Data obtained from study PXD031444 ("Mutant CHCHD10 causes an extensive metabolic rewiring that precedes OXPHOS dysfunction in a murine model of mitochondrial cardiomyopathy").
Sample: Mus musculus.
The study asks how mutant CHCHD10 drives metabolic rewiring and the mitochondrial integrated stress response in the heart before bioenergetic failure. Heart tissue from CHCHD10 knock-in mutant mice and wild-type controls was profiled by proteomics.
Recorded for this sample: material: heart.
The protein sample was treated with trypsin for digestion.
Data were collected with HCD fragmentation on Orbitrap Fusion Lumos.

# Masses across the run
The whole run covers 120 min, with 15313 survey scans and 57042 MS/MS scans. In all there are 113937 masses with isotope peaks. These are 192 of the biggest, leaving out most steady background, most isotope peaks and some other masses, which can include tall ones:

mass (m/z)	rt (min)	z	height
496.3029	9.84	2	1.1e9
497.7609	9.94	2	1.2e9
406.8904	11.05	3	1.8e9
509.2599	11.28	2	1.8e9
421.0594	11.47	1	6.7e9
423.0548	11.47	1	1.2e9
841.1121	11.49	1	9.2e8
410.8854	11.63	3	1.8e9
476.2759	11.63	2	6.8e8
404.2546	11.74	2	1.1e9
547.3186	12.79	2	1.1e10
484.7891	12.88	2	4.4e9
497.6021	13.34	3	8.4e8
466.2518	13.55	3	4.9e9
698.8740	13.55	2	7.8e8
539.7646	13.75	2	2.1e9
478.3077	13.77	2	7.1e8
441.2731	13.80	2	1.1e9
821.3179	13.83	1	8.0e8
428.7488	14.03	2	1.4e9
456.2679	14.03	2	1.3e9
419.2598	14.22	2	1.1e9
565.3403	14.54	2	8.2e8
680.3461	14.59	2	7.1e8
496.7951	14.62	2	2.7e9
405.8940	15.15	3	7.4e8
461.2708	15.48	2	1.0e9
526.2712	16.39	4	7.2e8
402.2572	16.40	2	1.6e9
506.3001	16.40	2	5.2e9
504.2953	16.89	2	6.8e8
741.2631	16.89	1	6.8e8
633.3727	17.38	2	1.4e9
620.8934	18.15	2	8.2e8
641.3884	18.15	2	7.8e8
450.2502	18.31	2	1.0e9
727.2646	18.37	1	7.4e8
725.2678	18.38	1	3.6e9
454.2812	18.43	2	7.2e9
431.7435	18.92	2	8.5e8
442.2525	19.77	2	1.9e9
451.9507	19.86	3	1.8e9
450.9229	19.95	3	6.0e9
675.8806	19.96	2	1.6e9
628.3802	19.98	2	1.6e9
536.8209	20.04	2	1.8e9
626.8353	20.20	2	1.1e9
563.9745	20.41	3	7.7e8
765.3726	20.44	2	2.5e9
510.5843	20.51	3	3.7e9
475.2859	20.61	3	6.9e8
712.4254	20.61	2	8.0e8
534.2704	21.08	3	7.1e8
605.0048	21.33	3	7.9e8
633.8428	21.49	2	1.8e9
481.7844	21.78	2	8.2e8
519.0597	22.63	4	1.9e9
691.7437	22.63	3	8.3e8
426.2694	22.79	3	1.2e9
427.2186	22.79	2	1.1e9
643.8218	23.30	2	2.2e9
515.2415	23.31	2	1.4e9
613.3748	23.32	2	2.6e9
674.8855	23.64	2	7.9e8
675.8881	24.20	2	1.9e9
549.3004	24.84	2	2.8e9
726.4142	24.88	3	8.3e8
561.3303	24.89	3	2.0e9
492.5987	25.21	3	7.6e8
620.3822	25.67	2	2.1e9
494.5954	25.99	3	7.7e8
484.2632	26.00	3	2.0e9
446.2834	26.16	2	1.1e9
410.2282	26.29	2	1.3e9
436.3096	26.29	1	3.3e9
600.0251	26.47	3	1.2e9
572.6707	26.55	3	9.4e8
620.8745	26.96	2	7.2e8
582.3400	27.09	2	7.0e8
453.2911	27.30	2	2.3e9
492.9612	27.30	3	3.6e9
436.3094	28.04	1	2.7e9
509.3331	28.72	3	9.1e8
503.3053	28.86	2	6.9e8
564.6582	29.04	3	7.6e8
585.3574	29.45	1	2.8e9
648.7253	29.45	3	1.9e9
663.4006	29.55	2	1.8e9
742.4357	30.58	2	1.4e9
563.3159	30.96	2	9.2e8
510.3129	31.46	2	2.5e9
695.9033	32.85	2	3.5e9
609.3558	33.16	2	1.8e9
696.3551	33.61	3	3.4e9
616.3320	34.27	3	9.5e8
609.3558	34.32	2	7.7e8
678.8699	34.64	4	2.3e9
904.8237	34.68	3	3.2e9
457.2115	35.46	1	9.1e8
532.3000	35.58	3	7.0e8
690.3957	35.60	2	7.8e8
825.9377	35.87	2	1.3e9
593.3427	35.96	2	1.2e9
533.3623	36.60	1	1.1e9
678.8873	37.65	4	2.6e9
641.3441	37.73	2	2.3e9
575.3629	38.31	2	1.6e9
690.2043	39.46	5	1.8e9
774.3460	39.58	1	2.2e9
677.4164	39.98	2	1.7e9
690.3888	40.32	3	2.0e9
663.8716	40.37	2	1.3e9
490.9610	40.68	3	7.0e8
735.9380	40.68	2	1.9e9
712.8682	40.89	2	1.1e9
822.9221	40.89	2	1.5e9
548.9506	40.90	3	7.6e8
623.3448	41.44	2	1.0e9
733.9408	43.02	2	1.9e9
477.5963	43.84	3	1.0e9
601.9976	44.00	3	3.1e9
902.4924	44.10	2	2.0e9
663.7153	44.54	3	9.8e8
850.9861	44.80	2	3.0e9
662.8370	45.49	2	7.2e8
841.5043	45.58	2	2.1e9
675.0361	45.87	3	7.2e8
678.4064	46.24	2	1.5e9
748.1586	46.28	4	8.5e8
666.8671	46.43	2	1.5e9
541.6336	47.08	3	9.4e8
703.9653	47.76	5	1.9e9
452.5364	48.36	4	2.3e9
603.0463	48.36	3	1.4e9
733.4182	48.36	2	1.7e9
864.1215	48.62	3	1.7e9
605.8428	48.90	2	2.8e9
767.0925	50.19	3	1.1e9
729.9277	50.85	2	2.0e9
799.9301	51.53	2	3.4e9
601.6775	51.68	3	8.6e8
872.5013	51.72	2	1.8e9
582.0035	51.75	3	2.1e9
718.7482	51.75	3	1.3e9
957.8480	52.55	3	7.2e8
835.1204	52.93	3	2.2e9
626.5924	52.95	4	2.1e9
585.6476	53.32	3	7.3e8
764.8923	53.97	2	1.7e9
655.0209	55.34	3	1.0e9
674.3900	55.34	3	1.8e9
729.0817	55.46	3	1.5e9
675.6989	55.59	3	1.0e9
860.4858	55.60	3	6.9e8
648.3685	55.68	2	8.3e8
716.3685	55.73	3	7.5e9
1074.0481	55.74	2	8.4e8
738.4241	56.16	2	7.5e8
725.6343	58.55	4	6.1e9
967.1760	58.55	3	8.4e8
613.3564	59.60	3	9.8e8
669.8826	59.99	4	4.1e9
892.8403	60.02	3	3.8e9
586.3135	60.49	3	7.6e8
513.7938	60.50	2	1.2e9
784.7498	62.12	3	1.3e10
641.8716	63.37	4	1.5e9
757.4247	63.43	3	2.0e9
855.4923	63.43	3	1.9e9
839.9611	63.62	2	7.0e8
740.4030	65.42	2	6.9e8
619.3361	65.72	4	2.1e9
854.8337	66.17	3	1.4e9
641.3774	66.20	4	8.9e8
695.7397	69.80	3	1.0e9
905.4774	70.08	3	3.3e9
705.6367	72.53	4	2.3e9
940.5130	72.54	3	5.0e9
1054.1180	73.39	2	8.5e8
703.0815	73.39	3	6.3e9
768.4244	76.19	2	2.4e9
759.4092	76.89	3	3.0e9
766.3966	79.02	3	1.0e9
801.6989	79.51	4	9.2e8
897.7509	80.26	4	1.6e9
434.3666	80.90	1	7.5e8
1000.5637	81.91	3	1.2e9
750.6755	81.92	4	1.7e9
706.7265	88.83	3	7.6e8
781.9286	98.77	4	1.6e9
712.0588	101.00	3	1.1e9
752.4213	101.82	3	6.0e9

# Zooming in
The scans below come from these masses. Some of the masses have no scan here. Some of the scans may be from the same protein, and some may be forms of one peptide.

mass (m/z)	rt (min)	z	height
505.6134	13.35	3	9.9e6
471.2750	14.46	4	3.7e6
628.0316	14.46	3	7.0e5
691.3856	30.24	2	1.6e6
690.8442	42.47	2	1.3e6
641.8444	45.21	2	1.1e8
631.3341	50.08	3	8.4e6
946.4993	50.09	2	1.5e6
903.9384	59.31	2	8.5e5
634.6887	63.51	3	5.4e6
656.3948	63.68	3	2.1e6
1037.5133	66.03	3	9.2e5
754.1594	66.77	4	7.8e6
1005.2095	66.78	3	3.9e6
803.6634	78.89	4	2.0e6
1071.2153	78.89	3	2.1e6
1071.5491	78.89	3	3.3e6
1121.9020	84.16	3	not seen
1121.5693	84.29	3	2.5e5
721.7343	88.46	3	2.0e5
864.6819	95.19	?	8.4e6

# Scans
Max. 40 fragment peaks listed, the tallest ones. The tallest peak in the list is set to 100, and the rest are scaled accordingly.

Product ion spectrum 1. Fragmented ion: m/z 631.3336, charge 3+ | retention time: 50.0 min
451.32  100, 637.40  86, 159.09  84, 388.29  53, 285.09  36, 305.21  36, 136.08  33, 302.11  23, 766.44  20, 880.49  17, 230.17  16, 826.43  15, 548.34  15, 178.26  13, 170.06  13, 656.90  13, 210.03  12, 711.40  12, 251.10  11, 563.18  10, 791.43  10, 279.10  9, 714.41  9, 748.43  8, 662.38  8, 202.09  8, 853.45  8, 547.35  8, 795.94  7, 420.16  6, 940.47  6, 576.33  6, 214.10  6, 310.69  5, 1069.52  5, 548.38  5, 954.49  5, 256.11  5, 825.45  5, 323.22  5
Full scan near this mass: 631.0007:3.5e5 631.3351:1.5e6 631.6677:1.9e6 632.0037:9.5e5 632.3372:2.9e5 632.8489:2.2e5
Peptide call: WDYDK(tmtpro)NEWK(tmtpro)
Match confidence: 0.99
From: Cytochrome c oxidase subunit 4 isoform 1, mitochondrial (Cox4i1, P19783)
Peak identities: Imm-Y at 136.08 | Imm-W at 159.09 | DY-CO internal at 251.10 | DY internal at 279.10 | b2 at 302.11 | tag ion at 305.21 | y2-NH3++ at 310.69 | y1 at 451.32 | K(tmtpro)N internal at 547.35 | DK(tmtpro) internal at 548.34 | y2 at 637.40 | y5++ at 656.90 | DK(tmtpro)N internal at 662.38 | YDK(tmtpro) internal at 711.40 | y6++ at 714.41 | y3-H2O at 748.43 | y3 at 766.44 | DK(tmtpro)NE internal at 791.43 | y7++ at 795.94 | YDK(tmtpro)N internal at 825.45 | DYDK(tmtpro) internal at 826.43 | y8++ at 853.45 | y4 at 880.49

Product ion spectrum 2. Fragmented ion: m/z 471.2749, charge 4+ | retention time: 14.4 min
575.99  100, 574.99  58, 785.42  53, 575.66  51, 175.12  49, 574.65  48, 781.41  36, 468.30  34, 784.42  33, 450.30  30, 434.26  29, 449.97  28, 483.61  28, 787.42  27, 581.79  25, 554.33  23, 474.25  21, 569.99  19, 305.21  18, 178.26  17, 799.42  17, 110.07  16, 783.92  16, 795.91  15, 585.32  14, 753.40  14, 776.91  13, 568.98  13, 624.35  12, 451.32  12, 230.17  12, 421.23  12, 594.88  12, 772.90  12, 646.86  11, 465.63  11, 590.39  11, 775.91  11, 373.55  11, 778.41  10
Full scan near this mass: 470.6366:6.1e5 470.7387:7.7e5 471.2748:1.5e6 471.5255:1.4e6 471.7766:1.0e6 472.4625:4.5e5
Peptide call: (tmtpro)-EAGGRGDASGLK(tmtpro)R
Match confidence: 0.90
From: Mitochondrial import receptor subunit TOM70 (Tomm70, Q9CZW5)
Peak identities: y1 at 175.12 | tag ion at 305.21 | b1 at 434.26 | y6++ at 468.30 | b7++ at 474.25 | y12+++ at 483.61 | y8++ at 554.33 | b10++ at 581.79 | y2-NH3 at 590.39

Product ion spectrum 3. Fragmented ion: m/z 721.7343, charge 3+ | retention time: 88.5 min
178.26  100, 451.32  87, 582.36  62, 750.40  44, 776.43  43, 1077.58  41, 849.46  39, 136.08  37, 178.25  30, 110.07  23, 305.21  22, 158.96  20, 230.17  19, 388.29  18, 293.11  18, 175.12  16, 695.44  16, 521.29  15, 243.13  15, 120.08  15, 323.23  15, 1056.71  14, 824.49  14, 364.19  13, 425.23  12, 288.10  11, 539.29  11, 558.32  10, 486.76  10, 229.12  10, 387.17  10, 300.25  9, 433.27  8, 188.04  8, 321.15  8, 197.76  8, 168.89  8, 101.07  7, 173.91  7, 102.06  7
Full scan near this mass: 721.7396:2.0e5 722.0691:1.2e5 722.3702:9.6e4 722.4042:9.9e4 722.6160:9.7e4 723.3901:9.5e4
Peptide call: (tmtpro)-QTSEVIDVYEIMK(tmtpro)
Match confidence: 0.99
From: Mitochondrial ribonuclease P catalytic subunit (Prorp, Q8JZY4)
Peak identities: Imm-Q at 101.07 | Imm-E at 102.06 | Imm-Y at 136.08 | tag ion at 305.21 | b1 at 433.27 | y1 at 451.32 | y2 at 582.36 | y3 at 695.44 | b4 at 750.40 | y4 at 824.49 | b5 at 849.46 | b7 at 1077.58

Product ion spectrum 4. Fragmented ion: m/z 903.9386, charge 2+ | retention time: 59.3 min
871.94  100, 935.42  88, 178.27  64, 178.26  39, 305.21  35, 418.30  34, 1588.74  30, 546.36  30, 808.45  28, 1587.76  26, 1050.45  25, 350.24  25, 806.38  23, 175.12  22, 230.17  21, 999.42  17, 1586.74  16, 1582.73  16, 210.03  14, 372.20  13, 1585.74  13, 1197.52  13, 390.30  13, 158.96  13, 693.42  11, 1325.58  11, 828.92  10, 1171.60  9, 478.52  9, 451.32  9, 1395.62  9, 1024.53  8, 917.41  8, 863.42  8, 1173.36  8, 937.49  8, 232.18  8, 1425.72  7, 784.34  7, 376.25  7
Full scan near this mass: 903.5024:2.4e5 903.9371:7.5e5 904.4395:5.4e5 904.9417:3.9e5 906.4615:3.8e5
Peptide call: (tmtpro)-IQFN(deam)ESFAEM(ox)NR
Match confidence: 0.99
From: Cytochrome c oxidase subunit 4 isoform 1, mitochondrial (Cox4i1, P19783)
Peak identities: y1 at 175.12 | tag ion at 305.21 | y3-CH4SO at 372.20 | a1 at 390.30 | b1 at 418.30 | b2 at 546.36 | b3 at 693.42 | y7-CH4SO at 806.38 | b4 at 808.45 | precursor-CH4SO++ at 871.94 | y8-CH4SO at 935.42 | b5 at 937.49 | y8 at 999.42 | b6 at 1024.53 | y9-CH4SO at 1050.45 | b7 at 1171.60 | y10-CH4SO at 1197.52 | y11-CH4SO at 1325.58

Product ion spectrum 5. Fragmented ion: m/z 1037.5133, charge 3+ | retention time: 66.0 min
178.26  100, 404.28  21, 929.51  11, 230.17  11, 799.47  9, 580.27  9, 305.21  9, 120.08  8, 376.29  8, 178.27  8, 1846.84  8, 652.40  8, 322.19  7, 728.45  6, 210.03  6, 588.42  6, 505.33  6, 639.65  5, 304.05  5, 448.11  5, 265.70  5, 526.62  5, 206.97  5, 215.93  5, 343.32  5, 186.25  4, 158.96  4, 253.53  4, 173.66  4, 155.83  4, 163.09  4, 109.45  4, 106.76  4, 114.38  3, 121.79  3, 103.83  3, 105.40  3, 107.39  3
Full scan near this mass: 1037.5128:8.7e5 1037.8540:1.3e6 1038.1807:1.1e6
Peptide call: (tmtpro)-VTFFEPSPGDENGTSNK(tmtpro)DEEFR
Match confidence: 0.90
From: Double-stranded RNA-binding protein Staufen homolog 1 (Stau1, Q9Z108)
Peak identities: Imm-F at 120.08 | tag ion at 305.21 | y2 at 322.19 | a1 at 376.29 | b1 at 404.28 | b2 at 505.33 | y4 at 580.27 | b3 at 652.40 | b4 at 799.47

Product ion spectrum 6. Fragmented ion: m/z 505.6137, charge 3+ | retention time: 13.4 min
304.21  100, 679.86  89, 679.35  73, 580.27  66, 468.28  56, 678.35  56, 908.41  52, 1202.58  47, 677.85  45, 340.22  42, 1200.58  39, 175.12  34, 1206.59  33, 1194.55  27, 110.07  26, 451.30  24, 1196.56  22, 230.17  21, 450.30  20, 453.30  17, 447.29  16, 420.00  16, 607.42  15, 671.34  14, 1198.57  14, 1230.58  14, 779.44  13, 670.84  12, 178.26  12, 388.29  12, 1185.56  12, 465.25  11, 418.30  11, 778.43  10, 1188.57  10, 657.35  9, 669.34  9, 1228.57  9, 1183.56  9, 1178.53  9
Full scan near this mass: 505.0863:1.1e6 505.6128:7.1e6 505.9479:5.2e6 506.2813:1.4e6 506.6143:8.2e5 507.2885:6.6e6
Peptide call: (tmtpro)-C(cam)DVNDK(tmtpro)R
Match confidence: 0.99
From: Ras-related protein Rab-8A (Rab8a, P55258)
Peak identities: y1 at 175.12 | y2++ at 304.21 | b1 at 465.25 | y5++ at 468.28 | b2 at 580.27 | y2 at 607.42 | b5 at 908.41

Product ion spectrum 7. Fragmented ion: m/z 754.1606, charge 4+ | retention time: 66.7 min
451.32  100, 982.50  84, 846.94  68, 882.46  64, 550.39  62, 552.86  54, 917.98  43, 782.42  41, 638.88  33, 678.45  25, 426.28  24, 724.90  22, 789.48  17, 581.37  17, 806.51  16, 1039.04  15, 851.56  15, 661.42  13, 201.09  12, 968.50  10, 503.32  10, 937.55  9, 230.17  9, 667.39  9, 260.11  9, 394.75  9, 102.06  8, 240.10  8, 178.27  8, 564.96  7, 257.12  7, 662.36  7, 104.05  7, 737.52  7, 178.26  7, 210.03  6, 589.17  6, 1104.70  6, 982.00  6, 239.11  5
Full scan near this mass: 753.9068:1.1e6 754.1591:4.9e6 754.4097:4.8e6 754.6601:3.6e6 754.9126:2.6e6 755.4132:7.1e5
Peptide call: (tmtpro)-K(tmtpro)NPGVGN(deam)GDDEAAELMQQVK(tmtpro)
Match confidence: 0.99
From: Microtubule-associated protein RP/EB family member 1 (Mapre1, Q61166)
Peak identities: Imm-E at 102.06 | Imm-M at 104.05 | EA internal at 201.09 | QQ internal at 257.12 | MQ internal at 260.11 | b2++ at 426.28 | y1 at 451.32 | b4++ at 503.32 | y2 at 550.39 | b5++ at 552.86 | b6++ at 581.37 | b7++ at 638.88 | y3-NH3 at 661.42 | b8++ at 667.39 | y3 at 678.45 | b9++ at 724.90 | b1 at 737.52 | b10++ at 782.42 | y4-NH3 at 789.48 | y4 at 806.51 | b11++ at 846.94 | b2 at 851.56 | b12++ at 882.46 | b13++ at 917.98 | y5 at 937.55 | b14++ at 982.50 | b15++ at 1039.04 | b5 at 1104.70

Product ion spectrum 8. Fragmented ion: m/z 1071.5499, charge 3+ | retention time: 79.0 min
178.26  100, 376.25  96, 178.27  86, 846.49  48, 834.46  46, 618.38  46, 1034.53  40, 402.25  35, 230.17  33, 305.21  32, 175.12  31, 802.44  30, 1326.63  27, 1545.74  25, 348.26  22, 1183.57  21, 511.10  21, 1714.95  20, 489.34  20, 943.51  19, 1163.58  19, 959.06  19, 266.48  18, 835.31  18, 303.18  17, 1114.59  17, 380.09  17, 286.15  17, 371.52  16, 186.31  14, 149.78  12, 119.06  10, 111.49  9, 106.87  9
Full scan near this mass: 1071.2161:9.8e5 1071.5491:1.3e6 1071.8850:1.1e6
Peptide call: (tmtpro)-AIEIDNK(tmtpro)C(cam)DFAYETMGTIEVQR isolated at M+1
Match confidence: 0.99
From: Mitochondrial import receptor subunit TOM70 (Tomm70, Q9CZW5)
Peak identities: y1 at 175.12 | y2-NH3 at 286.15 | y2 at 303.18 | tag ion at 305.21 | a1 at 348.26 | b1 at 376.25 | y3 at 402.25 | b2 at 489.34 | b3 at 618.38 | y7 at 802.44 | b9++ at 834.46 | b5 at 846.49 | b11++ at 943.51 | y9 at 1034.53 | y10 at 1163.58 | y17++ at 1183.57 | y11 at 1326.63

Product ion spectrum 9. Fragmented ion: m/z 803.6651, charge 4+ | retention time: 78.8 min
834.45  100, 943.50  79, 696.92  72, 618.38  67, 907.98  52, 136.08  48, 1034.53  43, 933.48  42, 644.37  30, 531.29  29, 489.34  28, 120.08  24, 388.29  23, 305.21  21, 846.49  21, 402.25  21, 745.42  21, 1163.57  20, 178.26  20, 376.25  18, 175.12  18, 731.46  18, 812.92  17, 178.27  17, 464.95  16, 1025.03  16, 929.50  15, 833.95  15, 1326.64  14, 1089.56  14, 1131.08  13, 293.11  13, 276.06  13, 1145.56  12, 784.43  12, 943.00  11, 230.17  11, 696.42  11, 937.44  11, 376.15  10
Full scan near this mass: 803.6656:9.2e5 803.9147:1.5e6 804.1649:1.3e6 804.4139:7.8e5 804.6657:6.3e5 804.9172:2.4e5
Peptide call: (tmtpro)-AIEIDNK(tmtpro)C(cam)DFAYETMGTIEVQR
Match confidence: 0.99
From: Mitochondrial import receptor subunit TOM70 (Tomm70, Q9CZW5)
Peak identities: Imm-F at 120.08 | Imm-Y at 136.08 | y1 at 175.12 | C(cam)D internal at 276.06 | YE internal at 293.11 | tag ion at 305.21 | b1 at 376.25 | y3 at 402.25 | b2 at 489.34 | y4 at 531.29 | b3 at 618.38 | y5 at 644.37 | b7++ at 696.92 | b4 at 731.46 | y6 at 745.42 | y7-H2O at 784.43 | b9++ at 834.45 | b5 at 846.49 | b10++ at 907.98 | y8 at 933.48 | b11++ at 943.50 | b12++ at 1025.03 | y9 at 1034.53 | b13++ at 1089.56 | b14-H2O++ at 1131.08 | y10-H2O at 1145.56 | y10 at 1163.57 | y11 at 1326.64

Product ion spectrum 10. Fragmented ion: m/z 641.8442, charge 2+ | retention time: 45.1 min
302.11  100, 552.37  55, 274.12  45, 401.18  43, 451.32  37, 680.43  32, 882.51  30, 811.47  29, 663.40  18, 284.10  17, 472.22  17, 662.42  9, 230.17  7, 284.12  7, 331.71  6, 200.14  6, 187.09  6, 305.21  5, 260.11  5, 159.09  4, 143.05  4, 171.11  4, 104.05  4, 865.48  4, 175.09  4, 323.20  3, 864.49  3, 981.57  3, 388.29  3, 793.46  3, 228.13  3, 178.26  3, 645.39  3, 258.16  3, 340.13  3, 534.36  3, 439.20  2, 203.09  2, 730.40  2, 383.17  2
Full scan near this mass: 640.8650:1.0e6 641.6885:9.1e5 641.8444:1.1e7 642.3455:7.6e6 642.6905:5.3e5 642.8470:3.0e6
Peptide call: DWVAMQTK(tmtpro)
Match confidence: 0.99
From: Cytochrome c oxidase subunit 4 isoform 1, mitochondrial (Cox4i1, P19783)
Peak identities: Imm-M at 104.05 | Imm-W at 159.09 | VA internal at 171.11 | AM-CO internal at 175.09 | AM internal at 203.09 | MQ internal at 260.11 | a2 at 274.12 | b2-H2O at 284.10 | b2 at 302.11 | tag ion at 305.21 | b3-H2O at 383.17 | b3 at 401.18 | y1 at 451.32 | b4 at 472.22 | y2-H2O at 534.36 | y2 at 552.37 | y3-H2O at 662.42 | y3-NH3 at 663.40 | y3 at 680.43 | y4-H2O at 793.46 | y4 at 811.47 | y5-H2O at 864.49 | y5-NH3 at 865.48 | y5 at 882.51 | y6 at 981.57

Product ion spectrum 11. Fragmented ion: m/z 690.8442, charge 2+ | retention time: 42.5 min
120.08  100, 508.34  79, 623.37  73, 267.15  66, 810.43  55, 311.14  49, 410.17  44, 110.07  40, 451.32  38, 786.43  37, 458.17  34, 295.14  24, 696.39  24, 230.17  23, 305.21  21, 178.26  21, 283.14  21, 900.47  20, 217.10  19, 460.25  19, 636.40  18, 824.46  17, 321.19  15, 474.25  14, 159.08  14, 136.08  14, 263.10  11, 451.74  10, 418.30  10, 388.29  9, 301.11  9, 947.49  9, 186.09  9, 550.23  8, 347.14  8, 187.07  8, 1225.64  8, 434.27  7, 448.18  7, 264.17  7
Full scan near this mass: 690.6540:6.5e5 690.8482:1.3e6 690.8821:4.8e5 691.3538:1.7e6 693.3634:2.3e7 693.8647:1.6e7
Peptide call: FFDANYDGK(tmtpro)
Match confidence: 0.99
From: Microtubule-associated protein RP/EB family member 1 (Mapre1, Q61166) (or a close relative)
Peak identities: Imm-F at 120.08 | Imm-Y at 136.08 | DA-CO internal at 159.08 | AN internal at 186.09 | DA internal at 187.07 | FD internal at 263.10 | a2 at 267.15 | b2 at 295.14 | DAN internal at 301.11 | tag ion at 305.21 | b3 at 410.17 | FDAN internal at 448.18 | y1 at 451.32 | y2 at 508.34 | y3 at 623.37 | y4 at 786.43 | y5 at 900.47

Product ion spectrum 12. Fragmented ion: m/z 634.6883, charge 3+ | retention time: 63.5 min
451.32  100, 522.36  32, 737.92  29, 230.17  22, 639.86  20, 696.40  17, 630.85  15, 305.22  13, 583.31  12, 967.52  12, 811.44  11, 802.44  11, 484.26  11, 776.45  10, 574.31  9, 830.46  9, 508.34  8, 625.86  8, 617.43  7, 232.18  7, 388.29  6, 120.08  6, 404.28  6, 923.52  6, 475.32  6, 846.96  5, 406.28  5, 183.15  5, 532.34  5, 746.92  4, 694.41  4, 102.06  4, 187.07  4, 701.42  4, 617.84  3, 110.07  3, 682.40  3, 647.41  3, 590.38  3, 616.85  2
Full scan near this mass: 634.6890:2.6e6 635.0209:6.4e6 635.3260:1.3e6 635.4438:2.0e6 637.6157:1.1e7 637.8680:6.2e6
Peptide call: (tmtpro)-VSVGEFVGEGEGK(tmtpro)
Match confidence: 0.99
From: Double-stranded RNA-binding protein Staufen homolog 1 (Stau1, Q9Z108)
Peak identities: Imm-E at 102.06 | Imm-F at 120.08 | tag ion at 305.22 | b1 at 404.28 | y1 at 451.32 | y2 at 508.34 | b3 at 590.38 | b4 at 647.41 | y4 at 694.41 | b5 at 776.45 | b6 at 923.52

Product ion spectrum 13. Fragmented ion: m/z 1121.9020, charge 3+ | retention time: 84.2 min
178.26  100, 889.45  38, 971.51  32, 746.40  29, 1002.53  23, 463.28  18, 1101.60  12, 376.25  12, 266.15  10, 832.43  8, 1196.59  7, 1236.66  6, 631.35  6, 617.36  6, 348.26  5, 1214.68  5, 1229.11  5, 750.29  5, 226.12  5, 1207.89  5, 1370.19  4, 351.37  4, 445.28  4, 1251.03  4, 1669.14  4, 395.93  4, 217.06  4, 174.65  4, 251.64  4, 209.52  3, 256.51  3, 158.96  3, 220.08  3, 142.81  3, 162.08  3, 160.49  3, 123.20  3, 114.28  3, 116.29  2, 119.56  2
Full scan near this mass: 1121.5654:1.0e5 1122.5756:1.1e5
Peptide call: (tmtpro)-ASPGEPQPPAPDTSSFDYLVIGGGSGGLASAR isolated at M+1
Match confidence: 0.90
From: Glutathione reductase, mitochondrial (Gsr, P47791)
Peak identities: PQ internal at 226.12 | PPA internal at 266.15 | a1 at 348.26 | b1 at 376.25 | b2-H2O at 445.28 | b2 at 463.28 | b4 at 617.36 | y7 at 631.35 | b5 at 746.40 | y10 at 832.43 | y11 at 889.45 | b7 at 971.51 | y12 at 1002.53 | y13 at 1101.60 | y25++ at 1196.59 | y14 at 1214.68 | b10 at 1236.66

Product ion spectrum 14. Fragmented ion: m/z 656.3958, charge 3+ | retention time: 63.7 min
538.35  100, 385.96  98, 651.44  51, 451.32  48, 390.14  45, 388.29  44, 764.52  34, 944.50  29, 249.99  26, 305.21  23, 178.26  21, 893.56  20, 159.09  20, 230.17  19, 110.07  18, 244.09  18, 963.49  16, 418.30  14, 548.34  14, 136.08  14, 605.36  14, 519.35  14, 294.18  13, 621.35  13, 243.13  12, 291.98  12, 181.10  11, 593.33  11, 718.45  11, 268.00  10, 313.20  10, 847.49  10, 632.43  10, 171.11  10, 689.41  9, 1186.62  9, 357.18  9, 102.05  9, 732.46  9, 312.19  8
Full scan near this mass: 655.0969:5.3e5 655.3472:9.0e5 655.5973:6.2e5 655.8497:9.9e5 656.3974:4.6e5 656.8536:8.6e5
Peptide call: QDLDK(tmtpro)GLELISK(tmtpro)
Match confidence: 0.99
From: Mitochondrial import receptor subunit TOM70 (Tomm70, Q9CZW5)
Peak identities: Imm-E at 102.05 | b2 at 244.09 | tag ion at 305.21 | b3 at 357.18 | y1 at 451.32 | y2 at 538.35 | b8-H2O++ at 593.33 | DK(tmtpro)G internal at 605.36 | y3 at 651.44 | LDK(tmtpro)G internal at 718.45 | K(tmtpro)GLE internal at 732.46 | y4 at 764.52 | y5 at 893.56 | b6-NH3 at 944.50 | b8-NH3 at 1186.62

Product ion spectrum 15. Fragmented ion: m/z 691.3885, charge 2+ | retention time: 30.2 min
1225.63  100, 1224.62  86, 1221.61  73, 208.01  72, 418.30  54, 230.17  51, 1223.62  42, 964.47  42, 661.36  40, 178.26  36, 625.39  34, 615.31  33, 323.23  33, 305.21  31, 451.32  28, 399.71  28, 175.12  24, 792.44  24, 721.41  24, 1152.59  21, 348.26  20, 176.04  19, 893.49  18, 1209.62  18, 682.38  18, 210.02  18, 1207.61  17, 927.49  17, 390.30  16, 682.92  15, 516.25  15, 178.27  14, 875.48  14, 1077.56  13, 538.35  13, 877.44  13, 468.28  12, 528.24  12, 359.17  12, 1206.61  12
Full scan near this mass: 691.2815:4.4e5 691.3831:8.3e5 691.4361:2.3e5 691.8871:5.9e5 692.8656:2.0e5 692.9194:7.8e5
Peptide call: (tmtpro)-ISSELEMLR
Match confidence: 0.98
From: Leucine zipper protein 1 (Luzp1, Q8R4U7)
Peak identities: y1 at 175.12 | tag ion at 305.21 | a1 at 390.30 | b1 at 418.30 | y5 at 661.36 | precursor-H2O++ at 682.38 | b4 at 721.41 | y7 at 877.44 | y8 at 964.47

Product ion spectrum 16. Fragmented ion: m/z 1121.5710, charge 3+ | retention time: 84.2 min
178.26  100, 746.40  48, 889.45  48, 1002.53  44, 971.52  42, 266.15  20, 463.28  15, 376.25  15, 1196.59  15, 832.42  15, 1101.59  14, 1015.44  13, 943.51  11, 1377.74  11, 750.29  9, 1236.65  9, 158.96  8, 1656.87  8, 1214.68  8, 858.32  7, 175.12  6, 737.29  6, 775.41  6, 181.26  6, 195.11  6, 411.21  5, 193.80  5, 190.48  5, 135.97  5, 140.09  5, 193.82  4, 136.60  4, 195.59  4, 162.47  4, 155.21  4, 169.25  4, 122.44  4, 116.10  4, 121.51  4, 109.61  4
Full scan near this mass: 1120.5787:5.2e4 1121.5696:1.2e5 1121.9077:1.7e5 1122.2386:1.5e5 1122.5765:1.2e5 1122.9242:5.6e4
Peptide call: (tmtpro)-ASPGEPQPPAPDTSSFDYLVIGGGSGGLASAR
Match confidence: 0.90
From: Glutathione reductase, mitochondrial (Gsr, P47791)
Peak identities: y1 at 175.12 | PP internal at 195.11 | PPA internal at 266.15 | b1 at 376.25 | b2 at 463.28 | b5 at 746.40 | y9 at 775.41 | y10 at 832.42 | y11 at 889.45 | a7 at 943.51 | b7 at 971.52 | y12 at 1002.53 | y13 at 1101.59 | y25++ at 1196.59 | y14 at 1214.68 | b10 at 1236.65 | y15 at 1377.74

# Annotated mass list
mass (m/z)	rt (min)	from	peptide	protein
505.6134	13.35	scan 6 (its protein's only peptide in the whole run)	(tmtpro)-C(cam)DVNDK(tmtpro)R	Rab8a (rests on one peptide)
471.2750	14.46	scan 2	(tmtpro)-EAGGRGDASGLK(tmtpro)R	Tomm70
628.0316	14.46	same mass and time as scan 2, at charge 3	(tmtpro)-EAGGRGDASGLK(tmtpro)R	Tomm70
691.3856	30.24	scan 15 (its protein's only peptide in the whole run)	(tmtpro)-ISSELEMLR	Luzp1 (rests on one peptide)
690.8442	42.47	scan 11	FFDANYDGK(tmtpro)	Mapre1 (or a close relative)
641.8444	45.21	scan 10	DWVAMQTK(tmtpro)	Cox4i1
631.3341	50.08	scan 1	WDYDK(tmtpro)NEWK(tmtpro)	Cox4i1
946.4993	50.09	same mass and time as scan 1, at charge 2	WDYDK(tmtpro)NEWK(tmtpro)	Cox4i1
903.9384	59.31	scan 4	(tmtpro)-IQFN(deam)ESFAEM(ox)NR	Cox4i1
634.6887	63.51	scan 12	(tmtpro)-VSVGEFVGEGEGK(tmtpro)	Stau1
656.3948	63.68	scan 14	QDLDK(tmtpro)GLELISK(tmtpro)	Tomm70
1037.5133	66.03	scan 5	(tmtpro)-VTFFEPSPGDENGTSNK(tmtpro)DEEFR	Stau1
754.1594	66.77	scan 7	(tmtpro)-K(tmtpro)NPGVGN(deam)GDDEAAELMQQVK(tmtpro)	Mapre1
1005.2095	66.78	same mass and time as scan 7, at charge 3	(tmtpro)-K(tmtpro)NPGVGN(deam)GDDEAAELMQQVK(tmtpro)	Mapre1
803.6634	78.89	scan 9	(tmtpro)-AIEIDNK(tmtpro)C(cam)DFAYETMGTIEVQR	Tomm70
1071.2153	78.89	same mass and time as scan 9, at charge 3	(tmtpro)-AIEIDNK(tmtpro)C(cam)DFAYETMGTIEVQR	Tomm70
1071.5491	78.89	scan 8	(tmtpro)-AIEIDNK(tmtpro)C(cam)DFAYETMGTIEVQR isolated at M+1	Tomm70
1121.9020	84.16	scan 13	(tmtpro)-ASPGEPQPPAPDTSSFDYLVIGGGSGGLASAR isolated at M+1	Gsr
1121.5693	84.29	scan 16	(tmtpro)-ASPGEPQPPAPDTSSFDYLVIGGGSGGLASAR	Gsr
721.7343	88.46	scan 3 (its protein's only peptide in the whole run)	(tmtpro)-QTSEVIDVYEIMK(tmtpro)	Prorp (rests on one peptide)
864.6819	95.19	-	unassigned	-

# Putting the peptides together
- Scans 1, 4 and 10: 3 peptides of Cytochrome c oxidase subunit 4 isoform 1, mitochondrial (Cox4i1, P19783). These scans cover residues 84-95, 136-143 and 160-168 of its 169 residues.
- Scans 2, 8, 9 and 14: 3 peptides of Mitochondrial import receptor subunit TOM70 (Tomm70, Q9CZW5). These scans cover residues 70-82 and 528-561 of its 611 residues.
- Scans 5 and 12: 2 peptides of Double-stranded RNA-binding protein Staufen homolog 1 (Stau1, Q9Z108). These scans cover residues 132-144 and 293-314 of its 487 residues.
- Scans 7 and 11: 2 peptides of Microtubule-associated protein RP/EB family member 1 (Mapre1, Q61166). These scans cover residues 114-122 and 182-201 of its 268 residues. 1 of the peptides could also come from a close relative.